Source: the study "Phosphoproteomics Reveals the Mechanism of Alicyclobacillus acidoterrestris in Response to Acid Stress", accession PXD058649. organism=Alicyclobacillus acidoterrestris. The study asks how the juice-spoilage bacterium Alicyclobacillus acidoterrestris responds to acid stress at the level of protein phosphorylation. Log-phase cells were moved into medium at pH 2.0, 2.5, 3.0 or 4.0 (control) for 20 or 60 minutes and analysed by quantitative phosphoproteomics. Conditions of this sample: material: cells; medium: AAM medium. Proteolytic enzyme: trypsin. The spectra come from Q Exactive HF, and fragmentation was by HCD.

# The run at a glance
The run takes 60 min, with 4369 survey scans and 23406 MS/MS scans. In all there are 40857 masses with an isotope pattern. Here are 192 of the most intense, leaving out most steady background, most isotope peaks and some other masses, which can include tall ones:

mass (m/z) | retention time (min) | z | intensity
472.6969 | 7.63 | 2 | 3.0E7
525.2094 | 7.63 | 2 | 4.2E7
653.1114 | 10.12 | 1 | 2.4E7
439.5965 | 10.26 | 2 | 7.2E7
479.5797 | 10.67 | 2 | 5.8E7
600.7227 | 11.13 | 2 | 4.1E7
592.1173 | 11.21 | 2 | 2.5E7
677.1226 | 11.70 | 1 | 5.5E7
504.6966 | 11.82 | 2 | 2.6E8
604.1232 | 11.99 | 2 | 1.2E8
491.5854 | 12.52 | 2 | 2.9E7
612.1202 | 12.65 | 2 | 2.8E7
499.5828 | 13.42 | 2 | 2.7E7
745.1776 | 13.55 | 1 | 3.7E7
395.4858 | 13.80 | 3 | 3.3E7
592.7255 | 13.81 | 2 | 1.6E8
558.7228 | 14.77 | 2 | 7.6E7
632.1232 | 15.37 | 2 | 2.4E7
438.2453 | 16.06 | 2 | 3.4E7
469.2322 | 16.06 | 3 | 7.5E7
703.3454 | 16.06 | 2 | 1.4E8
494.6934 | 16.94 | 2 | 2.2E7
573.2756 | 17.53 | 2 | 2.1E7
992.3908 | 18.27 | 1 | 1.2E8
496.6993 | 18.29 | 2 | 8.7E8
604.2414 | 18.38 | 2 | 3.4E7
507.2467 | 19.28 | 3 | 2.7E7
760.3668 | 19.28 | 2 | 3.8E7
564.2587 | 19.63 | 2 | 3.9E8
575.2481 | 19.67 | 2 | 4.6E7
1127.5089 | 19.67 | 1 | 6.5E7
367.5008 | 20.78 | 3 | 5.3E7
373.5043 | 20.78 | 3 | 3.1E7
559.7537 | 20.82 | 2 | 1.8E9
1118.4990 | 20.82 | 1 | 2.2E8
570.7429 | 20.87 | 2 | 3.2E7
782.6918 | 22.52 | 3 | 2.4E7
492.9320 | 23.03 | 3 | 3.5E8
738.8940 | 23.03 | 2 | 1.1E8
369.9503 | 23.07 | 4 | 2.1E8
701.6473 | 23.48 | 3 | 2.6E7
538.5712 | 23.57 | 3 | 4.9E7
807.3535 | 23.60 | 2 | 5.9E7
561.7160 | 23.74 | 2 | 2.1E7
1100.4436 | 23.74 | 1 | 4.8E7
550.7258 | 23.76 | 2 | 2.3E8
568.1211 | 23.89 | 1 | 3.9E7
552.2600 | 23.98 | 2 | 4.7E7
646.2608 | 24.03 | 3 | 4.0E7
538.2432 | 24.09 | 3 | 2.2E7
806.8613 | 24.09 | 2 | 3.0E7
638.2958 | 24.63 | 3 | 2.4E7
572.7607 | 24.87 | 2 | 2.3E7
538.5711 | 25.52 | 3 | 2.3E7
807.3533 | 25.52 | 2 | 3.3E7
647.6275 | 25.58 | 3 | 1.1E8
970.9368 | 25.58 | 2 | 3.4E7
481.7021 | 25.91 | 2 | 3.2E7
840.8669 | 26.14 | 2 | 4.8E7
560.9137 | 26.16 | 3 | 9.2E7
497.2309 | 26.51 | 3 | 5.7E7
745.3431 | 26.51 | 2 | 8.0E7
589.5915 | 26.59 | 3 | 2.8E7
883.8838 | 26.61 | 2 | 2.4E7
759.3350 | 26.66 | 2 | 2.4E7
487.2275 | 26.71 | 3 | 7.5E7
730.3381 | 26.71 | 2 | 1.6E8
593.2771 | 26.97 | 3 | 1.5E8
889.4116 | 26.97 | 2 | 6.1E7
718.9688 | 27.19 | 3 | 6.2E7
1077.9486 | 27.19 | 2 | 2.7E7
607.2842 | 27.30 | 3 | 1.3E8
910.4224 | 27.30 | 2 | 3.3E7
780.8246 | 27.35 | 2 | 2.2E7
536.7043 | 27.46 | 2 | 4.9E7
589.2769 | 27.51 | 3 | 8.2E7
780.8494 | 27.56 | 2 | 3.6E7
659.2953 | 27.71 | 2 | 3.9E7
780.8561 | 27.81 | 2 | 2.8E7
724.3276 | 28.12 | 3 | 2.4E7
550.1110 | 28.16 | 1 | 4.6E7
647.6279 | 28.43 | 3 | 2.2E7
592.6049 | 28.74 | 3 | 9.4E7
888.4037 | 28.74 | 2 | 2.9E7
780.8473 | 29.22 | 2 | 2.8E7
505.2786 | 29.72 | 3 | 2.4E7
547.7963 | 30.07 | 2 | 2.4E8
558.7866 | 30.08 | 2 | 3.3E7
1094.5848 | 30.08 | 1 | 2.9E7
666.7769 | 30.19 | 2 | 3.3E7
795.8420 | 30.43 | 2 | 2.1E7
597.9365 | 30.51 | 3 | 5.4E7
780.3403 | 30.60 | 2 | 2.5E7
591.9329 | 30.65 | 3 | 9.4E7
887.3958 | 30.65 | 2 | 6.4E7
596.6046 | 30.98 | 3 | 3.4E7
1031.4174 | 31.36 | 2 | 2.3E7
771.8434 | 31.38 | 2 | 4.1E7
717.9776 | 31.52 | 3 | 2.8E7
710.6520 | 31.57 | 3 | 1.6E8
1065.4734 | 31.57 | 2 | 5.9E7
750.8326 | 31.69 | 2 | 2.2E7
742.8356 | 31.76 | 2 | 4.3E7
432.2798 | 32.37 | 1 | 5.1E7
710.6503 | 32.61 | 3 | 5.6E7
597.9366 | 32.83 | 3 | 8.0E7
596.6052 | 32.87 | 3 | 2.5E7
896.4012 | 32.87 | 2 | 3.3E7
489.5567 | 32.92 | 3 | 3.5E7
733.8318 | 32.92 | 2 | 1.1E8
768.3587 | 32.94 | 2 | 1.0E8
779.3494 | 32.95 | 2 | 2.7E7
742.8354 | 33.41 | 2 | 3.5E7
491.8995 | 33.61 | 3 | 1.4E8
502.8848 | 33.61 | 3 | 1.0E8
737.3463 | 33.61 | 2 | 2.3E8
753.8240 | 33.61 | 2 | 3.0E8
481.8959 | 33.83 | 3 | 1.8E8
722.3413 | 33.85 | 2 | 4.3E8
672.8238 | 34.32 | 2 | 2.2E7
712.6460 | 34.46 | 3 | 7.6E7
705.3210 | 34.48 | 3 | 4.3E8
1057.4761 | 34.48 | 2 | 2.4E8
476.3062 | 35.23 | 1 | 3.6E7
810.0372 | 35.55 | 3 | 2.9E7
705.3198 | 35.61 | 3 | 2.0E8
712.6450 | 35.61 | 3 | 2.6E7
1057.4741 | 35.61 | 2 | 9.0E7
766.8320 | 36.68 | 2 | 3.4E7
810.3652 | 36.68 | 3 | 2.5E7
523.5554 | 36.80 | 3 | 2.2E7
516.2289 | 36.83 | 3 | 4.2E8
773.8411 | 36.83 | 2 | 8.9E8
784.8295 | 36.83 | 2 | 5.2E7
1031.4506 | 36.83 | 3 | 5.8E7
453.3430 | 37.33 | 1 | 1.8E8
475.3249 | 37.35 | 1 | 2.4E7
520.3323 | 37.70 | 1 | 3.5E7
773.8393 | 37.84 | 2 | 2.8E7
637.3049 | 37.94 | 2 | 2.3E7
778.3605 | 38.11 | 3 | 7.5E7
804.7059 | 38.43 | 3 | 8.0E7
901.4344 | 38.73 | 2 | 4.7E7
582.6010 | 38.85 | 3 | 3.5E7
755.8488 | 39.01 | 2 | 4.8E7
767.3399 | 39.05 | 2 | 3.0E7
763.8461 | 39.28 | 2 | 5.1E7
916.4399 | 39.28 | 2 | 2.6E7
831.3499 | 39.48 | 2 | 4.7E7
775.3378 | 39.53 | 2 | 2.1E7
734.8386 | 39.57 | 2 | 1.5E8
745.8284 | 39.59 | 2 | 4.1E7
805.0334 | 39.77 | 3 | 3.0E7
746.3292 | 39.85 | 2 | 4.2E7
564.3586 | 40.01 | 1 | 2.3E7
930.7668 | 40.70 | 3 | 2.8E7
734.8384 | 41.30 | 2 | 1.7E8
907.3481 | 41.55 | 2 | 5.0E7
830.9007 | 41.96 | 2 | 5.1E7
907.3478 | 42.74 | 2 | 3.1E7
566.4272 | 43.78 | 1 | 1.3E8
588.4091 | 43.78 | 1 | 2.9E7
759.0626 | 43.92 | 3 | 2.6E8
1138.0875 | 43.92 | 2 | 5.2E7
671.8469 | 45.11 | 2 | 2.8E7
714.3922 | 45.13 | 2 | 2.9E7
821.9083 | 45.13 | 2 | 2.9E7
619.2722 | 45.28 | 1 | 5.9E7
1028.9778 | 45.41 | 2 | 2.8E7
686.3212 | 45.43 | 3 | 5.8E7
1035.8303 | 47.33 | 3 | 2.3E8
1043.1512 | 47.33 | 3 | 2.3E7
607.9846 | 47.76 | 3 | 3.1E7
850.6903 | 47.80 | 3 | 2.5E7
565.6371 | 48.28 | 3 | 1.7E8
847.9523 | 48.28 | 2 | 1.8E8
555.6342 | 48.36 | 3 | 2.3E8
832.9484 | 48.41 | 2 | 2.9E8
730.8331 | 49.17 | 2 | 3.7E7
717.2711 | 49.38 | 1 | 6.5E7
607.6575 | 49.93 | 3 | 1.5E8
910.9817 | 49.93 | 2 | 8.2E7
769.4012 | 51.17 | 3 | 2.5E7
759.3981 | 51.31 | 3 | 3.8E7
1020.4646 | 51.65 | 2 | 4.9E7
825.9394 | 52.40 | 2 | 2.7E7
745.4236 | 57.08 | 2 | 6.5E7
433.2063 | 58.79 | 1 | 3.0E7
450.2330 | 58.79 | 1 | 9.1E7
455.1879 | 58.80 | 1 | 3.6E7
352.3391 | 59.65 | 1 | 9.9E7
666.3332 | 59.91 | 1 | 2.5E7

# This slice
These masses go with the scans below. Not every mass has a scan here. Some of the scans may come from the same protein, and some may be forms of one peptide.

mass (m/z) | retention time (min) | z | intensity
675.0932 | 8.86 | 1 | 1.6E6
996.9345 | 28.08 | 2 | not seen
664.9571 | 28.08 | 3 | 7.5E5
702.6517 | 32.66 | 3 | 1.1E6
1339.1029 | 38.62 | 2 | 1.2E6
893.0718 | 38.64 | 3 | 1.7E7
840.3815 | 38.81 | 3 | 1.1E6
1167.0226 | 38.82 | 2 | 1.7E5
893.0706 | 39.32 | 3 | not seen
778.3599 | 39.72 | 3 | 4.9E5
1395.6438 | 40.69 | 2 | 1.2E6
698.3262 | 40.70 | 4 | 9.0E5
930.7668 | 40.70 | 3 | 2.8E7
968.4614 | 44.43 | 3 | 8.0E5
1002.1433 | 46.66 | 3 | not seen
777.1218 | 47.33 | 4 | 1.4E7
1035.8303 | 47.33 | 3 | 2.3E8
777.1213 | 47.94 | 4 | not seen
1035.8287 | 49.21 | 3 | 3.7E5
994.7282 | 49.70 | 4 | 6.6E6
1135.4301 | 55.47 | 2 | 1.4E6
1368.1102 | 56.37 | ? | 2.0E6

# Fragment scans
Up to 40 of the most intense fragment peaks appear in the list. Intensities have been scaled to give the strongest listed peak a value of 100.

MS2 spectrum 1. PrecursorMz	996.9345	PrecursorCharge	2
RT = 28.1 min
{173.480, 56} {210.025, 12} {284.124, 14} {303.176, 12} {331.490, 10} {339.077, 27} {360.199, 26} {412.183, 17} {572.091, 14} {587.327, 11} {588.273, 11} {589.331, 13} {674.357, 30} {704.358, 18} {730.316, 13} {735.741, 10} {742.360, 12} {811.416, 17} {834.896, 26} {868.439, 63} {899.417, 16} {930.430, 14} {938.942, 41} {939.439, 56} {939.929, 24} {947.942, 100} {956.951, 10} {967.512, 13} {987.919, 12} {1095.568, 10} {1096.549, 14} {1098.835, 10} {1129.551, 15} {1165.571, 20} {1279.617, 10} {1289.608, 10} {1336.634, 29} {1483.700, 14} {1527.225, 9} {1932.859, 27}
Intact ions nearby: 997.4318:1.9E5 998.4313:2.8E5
Peak labels: 303.176: y3, 360.199: y4, 587.327: y6, 674.357: y7, 811.416: y8, 868.439: y9, 967.512: y10, 1096.549: y11, 284.124: b3, 412.183: b4, 730.316: b7, 1165.571: y12-H3PO4, 1279.617: y13-H3PO4, 1336.634: y14-H3PO4, 1483.700: y15-H3PO4, 742.360: y15-H3PO4^2+, 834.896: y17-H3PO4^2+, 899.417: y18-H3PO4^2+, 947.942: parent-H3PO4^2+, 987.919: parent-H2O^2+
Plausible peptides:
#1 PEGQFGNS(ph)EVGHSNIGAGR, 99%
From: 2,3-bisphosphoglycerate-independent phosphoglycerate mutase (gpmI, T0D0V9)

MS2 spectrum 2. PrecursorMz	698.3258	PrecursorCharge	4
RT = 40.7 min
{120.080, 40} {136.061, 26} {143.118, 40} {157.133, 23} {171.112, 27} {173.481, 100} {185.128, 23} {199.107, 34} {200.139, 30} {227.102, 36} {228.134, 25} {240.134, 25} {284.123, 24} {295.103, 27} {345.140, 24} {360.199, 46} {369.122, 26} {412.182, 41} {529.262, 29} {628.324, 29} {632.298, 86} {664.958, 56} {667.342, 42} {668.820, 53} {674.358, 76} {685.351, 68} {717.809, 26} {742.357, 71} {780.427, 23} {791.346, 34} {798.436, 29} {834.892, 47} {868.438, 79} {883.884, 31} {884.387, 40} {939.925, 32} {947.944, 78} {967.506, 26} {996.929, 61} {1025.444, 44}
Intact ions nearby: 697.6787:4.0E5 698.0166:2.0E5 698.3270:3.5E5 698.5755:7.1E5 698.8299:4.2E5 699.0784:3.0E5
Relative to scan 1, the neutral mass is about 797.42 Da heavier. Shared peaks include scan 1's y4, y7, y9 and y10.
Peak labels: 360.199: y4, 674.358: y7, 868.438: y9, 967.506: y10, 717.809: y14^2+, 791.346: y15^2+, 883.884: y17^2+, 996.929: y19^2+, 664.958: y19^3+, 185.128: b2, 529.262: b6, 628.324: b7, 685.351: b8, 798.436: b9, 668.820: y14-H3PO4^2+, 742.357: y15-H3PO4^2+, 834.892: y17-H3PO4^2+, 947.944: y19-H3PO4^2+, 667.342: b8-H2O, 780.427: b9-H2O, 157.133: a2, 143.118: int AV-CO, 171.112: int AV, 199.107: int PE-CO, 200.139: int NI-CO, 227.102: int PE, 228.134: int NI, 284.123: int PEG, 345.140: int ASGE, 412.182: int PEGQ, 120.080: immonium F, 884.387: y17^2+ iso1
Plausible peptides:
#1 LASGEAVGLPEGQFGNS(ph)EVGHSNIGAGR, 90%
From: 2,3-bisphosphoglycerate-independent phosphoglycerate mutase (gpmI, T0D0V9)

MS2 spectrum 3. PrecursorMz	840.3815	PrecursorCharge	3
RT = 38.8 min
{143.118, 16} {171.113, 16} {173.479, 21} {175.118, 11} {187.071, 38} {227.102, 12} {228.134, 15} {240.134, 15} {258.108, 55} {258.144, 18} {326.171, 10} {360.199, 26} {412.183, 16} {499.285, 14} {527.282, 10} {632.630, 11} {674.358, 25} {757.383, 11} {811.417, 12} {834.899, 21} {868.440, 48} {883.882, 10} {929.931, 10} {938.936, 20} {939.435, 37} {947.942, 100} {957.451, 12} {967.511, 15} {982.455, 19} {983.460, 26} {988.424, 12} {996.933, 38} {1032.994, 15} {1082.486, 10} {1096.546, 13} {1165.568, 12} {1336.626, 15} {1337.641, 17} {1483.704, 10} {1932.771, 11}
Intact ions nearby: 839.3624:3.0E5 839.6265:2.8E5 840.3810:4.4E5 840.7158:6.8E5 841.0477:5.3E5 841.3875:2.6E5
Compared with scan 2, the neutral mass is about 271.15 Da lighter. Shared peaks include scan 2's y4, y7, y9, y10, y17^2+ and y19^2+. Moved by the same mass: scan 2's b6 to 258.108 (b3 here), b9 to 527.282 (b6 here).
Peak labels: 175.118: y1, 360.199: y4, 674.358: y7, 811.417: y8, 868.440: y9, 967.511: y10, 1096.546: y11, 883.882: y17^2+, 996.933: y19^2+, 187.071: b2, 258.108: b3, 527.282: b6, 1165.568: y12-H3PO4, 1336.626: y14-H3PO4, 1483.704: y15-H3PO4, 834.899: y17-H3PO4^2+, 947.942: y19-H3PO4^2+, 988.424: y19-NH3^2+, 1032.994: y21-H3PO4^2+, 499.285: a6, 143.118: int AV-CO, 171.113: int AV, 227.102: int PE, 228.134: int NI, 412.183: int PEGQ, 1337.641: y14-H3PO4 iso1
Plausible peptides:
#1 GEAVGLPEGQFGNS(ph)EVGHSNIGAGR, 99%
From: 2,3-bisphosphoglycerate-independent phosphoglycerate mutase (gpmI, T0D0V9)

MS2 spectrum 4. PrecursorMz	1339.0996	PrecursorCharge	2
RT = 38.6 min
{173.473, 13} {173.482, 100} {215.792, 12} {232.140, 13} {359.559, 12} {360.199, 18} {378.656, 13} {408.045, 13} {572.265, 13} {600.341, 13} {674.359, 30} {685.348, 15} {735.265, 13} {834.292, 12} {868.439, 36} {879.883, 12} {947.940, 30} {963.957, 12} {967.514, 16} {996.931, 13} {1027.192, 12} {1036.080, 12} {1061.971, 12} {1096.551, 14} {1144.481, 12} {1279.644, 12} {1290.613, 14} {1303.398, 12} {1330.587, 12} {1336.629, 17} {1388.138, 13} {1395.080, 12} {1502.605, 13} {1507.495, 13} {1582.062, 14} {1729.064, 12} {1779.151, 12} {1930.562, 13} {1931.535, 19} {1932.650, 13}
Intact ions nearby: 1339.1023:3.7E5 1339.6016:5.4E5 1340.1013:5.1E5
Compared with scan 2, the neutral mass is about 113.09 Da lighter. Recurring here: scan 2's y4, y7, y9, y10 and y19^2+. Moved by the same mass: that scan's b8 to 572.265 (b7 here), b9 to 685.348 (b8 here).
Peak labels: 232.140: y2, 360.199: y4, 674.359: y7, 868.439: y9, 967.514: y10, 1096.551: y11, 996.931: y19^2+, 572.265: b7, 685.348: b8, 1336.629: y14-H3PO4, 947.940: y19-H3PO4^2+, 1330.587: parent-NH3^2+
Plausible peptides:
#1 ASGEAVGLPEGQFGNS(ph)EVGHSNIGAGR, 90%
From: 2,3-bisphosphoglycerate-independent phosphoglycerate mutase (gpmI, T0D0V9)

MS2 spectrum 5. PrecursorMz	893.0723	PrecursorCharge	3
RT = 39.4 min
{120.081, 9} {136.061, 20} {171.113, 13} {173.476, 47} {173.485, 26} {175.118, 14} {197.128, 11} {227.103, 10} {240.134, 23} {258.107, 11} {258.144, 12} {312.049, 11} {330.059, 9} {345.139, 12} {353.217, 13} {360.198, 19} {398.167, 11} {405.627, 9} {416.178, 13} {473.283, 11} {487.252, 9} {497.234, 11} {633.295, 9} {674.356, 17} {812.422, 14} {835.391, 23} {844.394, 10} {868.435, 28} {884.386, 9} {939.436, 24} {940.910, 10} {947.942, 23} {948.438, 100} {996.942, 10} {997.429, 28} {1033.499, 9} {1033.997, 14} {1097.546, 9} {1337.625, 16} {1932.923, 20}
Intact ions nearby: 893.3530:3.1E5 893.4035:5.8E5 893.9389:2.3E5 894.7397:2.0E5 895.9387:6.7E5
The same neutral mass as scan 4, at another charge. Recurring here: scan 4's y4, y7 and y9.
Peak labels: 175.118: y1, 360.198: y4, 473.283: y5, 674.356: y7, 868.435: y9, 345.139: b4, 416.178: b5, 947.942: y19-H3PO4^2+, 398.167: b5-H2O, 497.234: b6-H2O, 258.107: int GEA, 120.081: immonium F
Plausible peptides:
#1 ASGEAVGLPEGQFGNS(ph)EVGHSNIGAGR, 90%
From: 2,3-bisphosphoglycerate-independent phosphoglycerate mutase (gpmI, T0D0V9)

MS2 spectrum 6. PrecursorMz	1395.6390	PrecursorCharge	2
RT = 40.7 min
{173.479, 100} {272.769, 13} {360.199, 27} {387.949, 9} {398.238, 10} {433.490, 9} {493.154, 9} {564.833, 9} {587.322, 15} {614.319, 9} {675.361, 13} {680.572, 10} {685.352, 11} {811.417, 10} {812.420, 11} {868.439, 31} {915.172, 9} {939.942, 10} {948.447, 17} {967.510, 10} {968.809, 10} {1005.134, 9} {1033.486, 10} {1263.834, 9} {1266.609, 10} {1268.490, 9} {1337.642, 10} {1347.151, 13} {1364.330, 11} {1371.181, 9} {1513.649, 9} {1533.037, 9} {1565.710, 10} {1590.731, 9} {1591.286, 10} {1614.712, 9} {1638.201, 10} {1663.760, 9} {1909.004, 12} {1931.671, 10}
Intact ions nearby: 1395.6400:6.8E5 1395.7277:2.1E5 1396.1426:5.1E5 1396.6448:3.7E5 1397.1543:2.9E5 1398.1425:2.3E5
The same neutral mass as scan 2, at another charge and at about the same time. Shared peaks include that scan's b8, y4, y9 and y10.
Peak labels: 360.199: y4, 587.322: y6, 811.417: y8, 868.439: y9, 967.510: y10, 685.352: b8
Plausible peptides:
#1 LASGEAVGLPEGQFGNS(ph)EVGHSNIGAGR, 60%
From: 2,3-bisphosphoglycerate-independent phosphoglycerate mutase (gpmI, T0D0V9), if the peptide is right

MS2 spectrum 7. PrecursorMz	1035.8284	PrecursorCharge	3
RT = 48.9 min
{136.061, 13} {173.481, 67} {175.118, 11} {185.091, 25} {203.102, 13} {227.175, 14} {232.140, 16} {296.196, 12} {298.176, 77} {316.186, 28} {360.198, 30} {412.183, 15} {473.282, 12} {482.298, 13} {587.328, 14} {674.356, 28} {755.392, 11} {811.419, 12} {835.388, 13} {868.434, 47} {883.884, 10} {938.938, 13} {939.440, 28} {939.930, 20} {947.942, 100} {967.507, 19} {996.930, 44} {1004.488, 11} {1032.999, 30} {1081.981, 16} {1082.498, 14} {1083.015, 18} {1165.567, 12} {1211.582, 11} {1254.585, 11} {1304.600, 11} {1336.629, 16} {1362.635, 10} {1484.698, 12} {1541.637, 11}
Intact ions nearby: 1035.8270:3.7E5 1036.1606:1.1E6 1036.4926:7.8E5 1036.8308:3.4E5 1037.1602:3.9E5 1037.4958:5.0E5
Relative to scan 2, this peptide measures about 315.19 Da heavier. Shared peaks include that scan's y4, y7, y9, y10, y17^2+ and y19^2+.
Peak labels: 175.118: y1, 232.140: y2, 360.198: y4, 473.282: y5, 674.356: y7, 811.419: y8, 868.434: y9, 967.507: y10, 883.884: y17^2+, 996.930: y19^2+, 1081.981: y21^2+, 203.102: b2, 316.186: b3, 1165.567: y12-H3PO4, 1336.629: y14-H3PO4, 947.942: y19-H3PO4^2+, 1004.488: y20-H3PO4^2+, 1032.999: y21-H3PO4^2+, 1254.585: y26-H3PO4^2+, 185.091: b2-H2O, 298.176: b3-H2O, 482.298: b5-H2O, 755.392: b8-H2O, 227.175: int LL, 412.183: int PEGQ
Plausible peptides:
#1 TTLLASGEAVGLPEGQFGNS(ph)EVGHSNIGAGR, 99%
From: 2,3-bisphosphoglycerate-independent phosphoglycerate mutase (gpmI, T0D0V9)

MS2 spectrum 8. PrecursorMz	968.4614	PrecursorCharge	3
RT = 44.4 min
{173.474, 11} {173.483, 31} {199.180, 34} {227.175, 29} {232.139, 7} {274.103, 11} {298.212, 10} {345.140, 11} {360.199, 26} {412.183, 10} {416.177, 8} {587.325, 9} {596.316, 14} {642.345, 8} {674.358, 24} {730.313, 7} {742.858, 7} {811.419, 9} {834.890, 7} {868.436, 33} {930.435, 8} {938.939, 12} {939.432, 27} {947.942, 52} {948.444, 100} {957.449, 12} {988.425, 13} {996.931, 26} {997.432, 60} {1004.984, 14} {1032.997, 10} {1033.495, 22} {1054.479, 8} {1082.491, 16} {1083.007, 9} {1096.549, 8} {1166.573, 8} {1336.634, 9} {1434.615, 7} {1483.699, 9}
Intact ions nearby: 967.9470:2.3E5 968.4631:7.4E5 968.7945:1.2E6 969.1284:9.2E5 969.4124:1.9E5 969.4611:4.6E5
Compared with scan 2, this peptide measures about 113.09 Da heavier. Recurring here: scan 2's y4, y7, y9 and y19^2+. Moved by the same mass: that scan's b2 to 298.212 (b3 here), b6 to 642.345 (b7 here).
Peak labels: 232.139: y2, 360.199: y4, 587.325: y6, 674.358: y7, 811.419: y8, 868.436: y9, 1096.549: y11, 1434.615: y14, 996.931: y19^2+, 227.175: b2, 298.212: b3, 642.345: b7, 1483.699: y15-H3PO4, 834.890: y17-H3PO4^2+, 947.942: y19-H3PO4^2+, 988.425: y19-NH3^2+, 1032.997: y21-H3PO4^2+, 199.180: a2, 274.103: int SGE, 345.140: int ASGE, 412.183: int PEGQ, 948.444: y19-H3PO4^2+ iso1, 997.432: y19^2+ iso1, 1033.495: y21-H3PO4^2+ iso1
Plausible peptides:
#1 LLASGEAVGLPEGQFGNS(ph)EVGHSNIGAGR, 99%
From: 2,3-bisphosphoglycerate-independent phosphoglycerate mutase (gpmI, T0D0V9)

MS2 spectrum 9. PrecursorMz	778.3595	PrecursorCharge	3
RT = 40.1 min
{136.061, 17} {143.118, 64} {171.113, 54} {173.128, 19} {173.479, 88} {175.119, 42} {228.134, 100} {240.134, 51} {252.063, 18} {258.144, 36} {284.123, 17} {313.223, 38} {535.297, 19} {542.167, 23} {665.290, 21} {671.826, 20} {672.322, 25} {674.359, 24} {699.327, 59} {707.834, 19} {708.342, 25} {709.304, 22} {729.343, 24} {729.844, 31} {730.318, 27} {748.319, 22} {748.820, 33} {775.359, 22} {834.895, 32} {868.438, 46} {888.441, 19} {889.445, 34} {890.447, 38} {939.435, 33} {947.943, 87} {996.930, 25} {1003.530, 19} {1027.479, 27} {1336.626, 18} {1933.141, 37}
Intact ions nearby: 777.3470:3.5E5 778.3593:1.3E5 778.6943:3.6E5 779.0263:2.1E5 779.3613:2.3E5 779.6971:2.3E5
Compared with scan 3, this peptide measures about 186.07 Da lighter. Shared peaks include that scan's y1, y7, y9 and y19^2+.
Peak labels: 175.119: y1, 674.359: y7, 868.438: y9, 996.930: y19^2+, 171.113: b2, 228.134: b3, 1336.626: y14-H3PO4, 834.895: y17-H3PO4^2+, 947.943: y19-H3PO4^2+, 143.118: a2, 284.123: int PEG
Plausible peptides:
#1 AVGLPEGQFGNS(ph)EVGHSNIGAGR, 90%
From: 2,3-bisphosphoglycerate-independent phosphoglycerate mutase (gpmI, T0D0V9)

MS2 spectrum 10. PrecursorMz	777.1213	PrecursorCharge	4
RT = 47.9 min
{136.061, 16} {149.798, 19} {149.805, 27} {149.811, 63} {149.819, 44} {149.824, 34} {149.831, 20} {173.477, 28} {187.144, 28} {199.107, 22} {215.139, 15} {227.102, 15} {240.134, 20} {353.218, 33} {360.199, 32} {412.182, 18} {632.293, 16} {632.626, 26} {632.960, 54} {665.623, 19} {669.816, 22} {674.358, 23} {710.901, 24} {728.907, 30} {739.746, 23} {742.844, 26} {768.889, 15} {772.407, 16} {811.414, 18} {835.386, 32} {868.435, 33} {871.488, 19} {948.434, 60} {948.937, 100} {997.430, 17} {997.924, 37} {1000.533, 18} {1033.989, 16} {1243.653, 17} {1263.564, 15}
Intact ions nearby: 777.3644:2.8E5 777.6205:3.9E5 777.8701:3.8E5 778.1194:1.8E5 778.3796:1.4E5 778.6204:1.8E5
Peak labels: 360.199: y4, 674.358: y7, 811.414: y8, 868.435: y9, 742.844: y15-NH3^2+, 835.386: y17-NH3^2+, 948.434: y19-NH3^2+, 412.182: int PEGQ, 948.937: y19-NH3^2+ iso1
Plausible peptides:
#1 T(ph)TLLASGEAVGLPEGQFGNSEVGHSNIGAGR, 20%
#2 TT(ph)LLASGEAVGLPEGQFGNSEVGHSNIGAGR, 20%
#3 TTLLASGEAVGLPEGQFGNS(ph)EVGHSNIGAGR, 15%
#4 TTLLAS(ph)GEAVGLPEGQFGNSEVGHSNIGAGR, 5%
Same sequence; the site is what is uncertain.
From: 2,3-bisphosphoglycerate-independent phosphoglycerate mutase (gpmI, T0D0V9), if the peptide is right

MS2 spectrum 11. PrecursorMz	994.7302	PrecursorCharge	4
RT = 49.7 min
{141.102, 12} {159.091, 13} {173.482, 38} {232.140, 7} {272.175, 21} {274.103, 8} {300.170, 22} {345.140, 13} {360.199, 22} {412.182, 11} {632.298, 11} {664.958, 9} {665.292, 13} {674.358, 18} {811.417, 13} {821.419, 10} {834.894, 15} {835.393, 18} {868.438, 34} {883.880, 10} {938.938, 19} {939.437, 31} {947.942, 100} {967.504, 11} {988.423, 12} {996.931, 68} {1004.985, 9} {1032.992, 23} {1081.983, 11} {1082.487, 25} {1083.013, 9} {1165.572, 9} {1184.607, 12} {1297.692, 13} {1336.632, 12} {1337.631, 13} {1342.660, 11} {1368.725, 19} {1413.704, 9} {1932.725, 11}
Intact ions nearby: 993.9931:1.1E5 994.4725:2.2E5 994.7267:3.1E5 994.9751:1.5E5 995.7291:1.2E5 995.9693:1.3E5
Peak labels: 232.140: y2, 360.199: y4, 674.358: y7, 811.417: y8, 868.438: y9, 967.504: y10, 883.880: y17^2+, 996.931: y19^2+, 664.958: y19^3+, 1081.983: y21^2+, 300.170: b2, 1184.607: b10, 1297.692: b11, 1368.725: b12, 821.419: b15^2+, 1165.572: y12-H3PO4, 1336.632: y14-H3PO4, 834.894: y17-H3PO4^2+, 947.942: y19-H3PO4^2+, 988.423: y19-NH3^2+, 1032.992: y21-H3PO4^2+, 272.175: a2, 274.103: int SGE, 345.140: int ASGE, 412.182: int PEGQ, 159.091: immonium W, 665.292: y19^3+ iso1, 835.393: y17-H3PO4^2+ iso1, 1082.487: y21^2+ iso1, 1337.631: y14-H3PO4 iso1
Plausible peptides:
#1 LWATYPHTTLLASGEAVGLPEGQFGNS(ph)EVGHSNIGAGR isolated at M+2, 90%
From: 2,3-bisphosphoglycerate-independent phosphoglycerate mutase (gpmI, T0D0V9)

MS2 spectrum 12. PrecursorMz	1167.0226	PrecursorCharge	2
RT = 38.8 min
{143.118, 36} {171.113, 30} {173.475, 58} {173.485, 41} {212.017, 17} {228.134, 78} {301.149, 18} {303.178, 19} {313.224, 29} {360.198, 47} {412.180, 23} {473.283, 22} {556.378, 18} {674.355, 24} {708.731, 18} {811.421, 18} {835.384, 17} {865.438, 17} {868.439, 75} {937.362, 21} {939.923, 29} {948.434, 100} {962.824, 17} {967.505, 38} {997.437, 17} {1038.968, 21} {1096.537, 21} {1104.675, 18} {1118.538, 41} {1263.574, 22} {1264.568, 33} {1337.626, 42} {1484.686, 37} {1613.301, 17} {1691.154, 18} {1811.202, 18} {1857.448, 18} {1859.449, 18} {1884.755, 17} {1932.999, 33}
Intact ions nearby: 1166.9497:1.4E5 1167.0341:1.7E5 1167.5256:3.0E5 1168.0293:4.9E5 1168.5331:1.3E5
Same neutral mass as scan 9, at another charge. Recurring here: scan 9's b2, b3, y7 and y9.
Peak labels: 303.178: y3, 360.198: y4, 473.283: y5, 674.355: y7, 811.421: y8, 868.439: y9, 967.505: y10, 1096.537: y11, 171.113: b2, 228.134: b3, 143.118: a2, 412.180: int PEGQ
Plausible peptides:
#1 AVGLPEGQFGNS(ph)EVGHSNIGAGR, 90%
From: 2,3-bisphosphoglycerate-independent phosphoglycerate mutase (gpmI, T0D0V9)

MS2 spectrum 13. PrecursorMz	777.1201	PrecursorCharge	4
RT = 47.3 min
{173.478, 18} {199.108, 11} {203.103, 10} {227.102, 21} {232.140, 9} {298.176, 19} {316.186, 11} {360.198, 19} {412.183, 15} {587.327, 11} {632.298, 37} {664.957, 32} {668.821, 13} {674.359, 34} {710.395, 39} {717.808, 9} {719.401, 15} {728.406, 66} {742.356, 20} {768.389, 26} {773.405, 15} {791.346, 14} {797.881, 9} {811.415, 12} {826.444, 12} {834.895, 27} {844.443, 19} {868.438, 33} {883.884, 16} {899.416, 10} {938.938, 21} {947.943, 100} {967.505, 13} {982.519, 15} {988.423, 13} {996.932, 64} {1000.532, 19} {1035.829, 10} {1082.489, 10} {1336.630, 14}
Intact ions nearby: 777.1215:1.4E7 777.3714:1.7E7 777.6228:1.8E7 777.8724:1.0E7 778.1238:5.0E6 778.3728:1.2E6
The same neutral mass as scan 7, in a different charge state, but 2 min earlier. Recurring here: scan 7's y2, y4, y7, y8, y9, y10, y17^2+ and y19^2+.
Peak labels: 232.140: y2, 360.198: y4, 587.327: y6, 674.359: y7, 811.415: y8, 868.438: y9, 967.505: y10, 717.808: y14^2+, 791.346: y15^2+, 883.884: y17^2+, 996.932: y19^2+, 664.957: y19^3+, 203.103: b2, 316.186: b3, 773.405: b8, 844.443: b9, 1000.532: b11, 1336.630: y14-H3PO4, 668.821: y14-H3PO4^2+, 742.356: y15-H3PO4^2+, 834.895: y17-H3PO4^2+, 899.416: y18-H3PO4^2+, 947.943: y19-H3PO4^2+, 988.423: y19-NH3^2+, 298.176: b3-H2O, 982.519: b11-H2O, 1035.829: parent^3+, 199.108: int PE-CO, 227.102: int PE, 412.183: int PEGQ
Plausible peptides:
#1 TTLLASGEAVGLPEGQFGNS(ph)EVGHSNIGAGR, 99%
From: 2,3-bisphosphoglycerate-independent phosphoglycerate mutase (gpmI, T0D0V9)

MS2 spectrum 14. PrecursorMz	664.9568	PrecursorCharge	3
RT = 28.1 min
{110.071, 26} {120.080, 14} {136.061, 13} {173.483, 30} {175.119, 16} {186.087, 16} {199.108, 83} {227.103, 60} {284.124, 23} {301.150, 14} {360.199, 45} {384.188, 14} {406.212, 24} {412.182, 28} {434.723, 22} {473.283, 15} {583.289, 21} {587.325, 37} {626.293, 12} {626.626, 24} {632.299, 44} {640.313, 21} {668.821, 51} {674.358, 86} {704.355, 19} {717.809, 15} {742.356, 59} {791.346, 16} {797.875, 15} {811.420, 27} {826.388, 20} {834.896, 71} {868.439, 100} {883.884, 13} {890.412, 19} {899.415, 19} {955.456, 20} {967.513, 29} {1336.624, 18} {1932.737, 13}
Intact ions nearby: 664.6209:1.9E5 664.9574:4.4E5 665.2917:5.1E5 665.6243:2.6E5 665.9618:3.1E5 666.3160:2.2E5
The same neutral mass as scan 1, at another charge and at about the same time. The peaks in common include that scan's b3, b4, y4, y6, y7, y8, y9 and y10.
Peak labels: 175.119: y1, 360.199: y4, 473.283: y5, 587.325: y6, 674.358: y7, 811.420: y8, 406.212: y8^2+, 868.439: y9, 434.723: y9^2+, 967.513: y10, 717.809: y14^2+, 791.346: y15^2+, 883.884: y17^2+, 227.103: b2, 284.124: b3, 412.182: b4, 583.289: y12-H3PO4^2+, 640.313: y13-H3PO4^2+, 1336.624: y14-H3PO4, 668.821: y14-H3PO4^2+, 742.356: y15-H3PO4^2+, 834.896: y17-H3PO4^2+, 899.415: y18-H3PO4^2+, 199.108: a2, 384.188: a4, 632.299: parent-H3PO4^3+, 186.087: int GQ, 110.071: immonium H, 120.080: immonium F
Plausible peptides:
#1 PEGQFGNS(ph)EVGHSNIGAGR, 99%
From: 2,3-bisphosphoglycerate-independent phosphoglycerate mutase (gpmI, T0D0V9)

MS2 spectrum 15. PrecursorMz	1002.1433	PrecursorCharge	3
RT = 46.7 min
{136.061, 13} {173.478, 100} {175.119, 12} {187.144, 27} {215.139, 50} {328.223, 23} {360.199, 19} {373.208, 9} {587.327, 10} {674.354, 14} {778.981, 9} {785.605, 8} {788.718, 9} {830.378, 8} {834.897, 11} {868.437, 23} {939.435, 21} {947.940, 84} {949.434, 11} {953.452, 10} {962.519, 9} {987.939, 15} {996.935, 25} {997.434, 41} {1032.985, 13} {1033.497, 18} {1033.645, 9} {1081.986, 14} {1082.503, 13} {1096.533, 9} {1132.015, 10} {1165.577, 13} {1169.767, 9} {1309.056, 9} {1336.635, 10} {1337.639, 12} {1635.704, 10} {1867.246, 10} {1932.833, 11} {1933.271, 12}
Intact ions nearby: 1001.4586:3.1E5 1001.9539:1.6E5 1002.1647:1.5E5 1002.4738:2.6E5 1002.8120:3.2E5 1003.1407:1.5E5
Against scan 13, this peptide measures about 101.04 Da lighter. Shared peaks include scan 13's y4, y6, y7, y9 and y19^2+. Moved by the same mass: scan 13's b3 to 215.139 (b2 here).
Peak labels: 175.119: y1, 360.199: y4, 587.327: y6, 674.354: y7, 868.437: y9, 996.935: y19^2+, 1081.986: y21^2+, 215.139: b2, 328.223: b3, 1165.577: y12-H3PO4, 1336.635: y14-H3PO4, 834.897: y17-H3PO4^2+, 947.940: y19-H3PO4^2+, 187.144: a2, 997.434: y19^2+ iso1, 1337.639: y14-H3PO4 iso1
Plausible peptides:
#1 TLLASGEAVGLPEGQFGNS(ph)EVGHSNIGAGR, 90%
From: 2,3-bisphosphoglycerate-independent phosphoglycerate mutase (gpmI, T0D0V9)

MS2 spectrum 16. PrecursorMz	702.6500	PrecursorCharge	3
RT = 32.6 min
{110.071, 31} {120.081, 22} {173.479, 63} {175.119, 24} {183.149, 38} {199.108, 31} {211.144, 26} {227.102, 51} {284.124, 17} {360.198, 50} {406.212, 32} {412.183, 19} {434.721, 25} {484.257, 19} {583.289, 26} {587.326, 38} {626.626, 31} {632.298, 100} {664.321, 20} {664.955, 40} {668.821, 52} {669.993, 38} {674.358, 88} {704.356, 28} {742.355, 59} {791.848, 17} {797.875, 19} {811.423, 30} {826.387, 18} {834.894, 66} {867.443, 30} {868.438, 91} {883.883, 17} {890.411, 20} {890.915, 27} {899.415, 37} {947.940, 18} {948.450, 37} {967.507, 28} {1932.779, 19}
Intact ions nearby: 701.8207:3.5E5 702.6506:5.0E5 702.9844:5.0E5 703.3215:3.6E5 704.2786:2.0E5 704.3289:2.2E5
Against scan 1, this peptide measures about 113.07 Da heavier. Recurring here: scan 1's y4, y6, y7, y8, y9 and y10.
Peak labels: 175.119: y1, 360.198: y4, 587.326: y6, 674.358: y7, 811.423: y8, 406.212: y8^2+, 868.438: y9, 434.721: y9^2+, 967.507: y10, 484.257: y10^2+, 883.883: y17^2+, 664.955: y19^3+, 211.144: b2, 583.289: y12-H3PO4^2+, 668.821: y14-H3PO4^2+, 742.355: y15-H3PO4^2+, 834.894: y17-H3PO4^2+, 899.415: y18-H3PO4^2+, 947.940: y19-H3PO4^2+, 183.149: a2, 669.993: parent-H3PO4^3+, 199.108: int PE-CO, 227.102: int PE, 284.124: int PEG, 412.183: int PEGQ, 110.071: immonium H, 120.081: immonium F, 948.450: y19-H3PO4^2+ iso1
Plausible peptides:
#1 LPEGQFGNS(ph)EVGHSNIGAGR, 99%
From: 2,3-bisphosphoglycerate-independent phosphoglycerate mutase (gpmI, T0D0V9)

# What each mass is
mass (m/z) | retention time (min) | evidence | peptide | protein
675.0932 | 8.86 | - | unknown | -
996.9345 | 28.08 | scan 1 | PEGQFGNS(ph)EVGHSNIGAGR | gpmI
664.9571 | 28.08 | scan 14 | PEGQFGNS(ph)EVGHSNIGAGR | gpmI
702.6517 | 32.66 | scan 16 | LPEGQFGNS(ph)EVGHSNIGAGR | gpmI
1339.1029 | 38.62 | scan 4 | ASGEAVGLPEGQFGNS(ph)EVGHSNIGAGR | gpmI
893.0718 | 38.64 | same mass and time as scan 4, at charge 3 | ASGEAVGLPEGQFGNS(ph)EVGHSNIGAGR | gpmI
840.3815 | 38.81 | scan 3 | GEAVGLPEGQFGNS(ph)EVGHSNIGAGR | gpmI
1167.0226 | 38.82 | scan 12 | AVGLPEGQFGNS(ph)EVGHSNIGAGR | gpmI
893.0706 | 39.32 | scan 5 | ASGEAVGLPEGQFGNS(ph)EVGHSNIGAGR | gpmI
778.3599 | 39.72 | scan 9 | AVGLPEGQFGNS(ph)EVGHSNIGAGR | gpmI
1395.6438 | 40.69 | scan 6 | LASGEAVGLPEGQFGNS(ph)EVGHSNIGAGR (uncertain) | gpmI, if the peptide is right
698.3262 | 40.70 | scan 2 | LASGEAVGLPEGQFGNS(ph)EVGHSNIGAGR | gpmI
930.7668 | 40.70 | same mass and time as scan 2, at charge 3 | LASGEAVGLPEGQFGNS(ph)EVGHSNIGAGR | gpmI
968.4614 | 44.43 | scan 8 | LLASGEAVGLPEGQFGNS(ph)EVGHSNIGAGR | gpmI
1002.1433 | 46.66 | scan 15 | TLLASGEAVGLPEGQFGNS(ph)EVGHSNIGAGR | gpmI
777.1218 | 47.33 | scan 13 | TTLLASGEAVGLPEGQFGNS(ph)EVGHSNIGAGR | gpmI
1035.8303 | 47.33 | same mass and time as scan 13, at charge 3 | TTLLASGEAVGLPEGQFGNS(ph)EVGHSNIGAGR | gpmI
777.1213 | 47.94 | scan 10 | T(ph)TLLASGEAVGLPEGQFGNSEVGHSNIGAGR (only a guess) | gpmI, if the peptide is right
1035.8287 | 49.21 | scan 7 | TTLLASGEAVGLPEGQFGNS(ph)EVGHSNIGAGR | gpmI
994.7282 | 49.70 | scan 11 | LWATYPHTTLLASGEAVGLPEGQFGNS(ph)EVGHSNIGAGR isolated at M+2 | gpmI
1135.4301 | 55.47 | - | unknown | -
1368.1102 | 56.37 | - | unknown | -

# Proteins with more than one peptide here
- Scans 1, 2, 3, 4, 5, 7, 8, 9, 11, 12, 13, 14, 15 and 16: 10 peptides of 2,3-bisphosphoglycerate-independent phosphoglycerate mutase (gpmI, T0D0V9). These scans cover residues 48-85 of its 524 residues. Scans 6 and 10 may belong here too.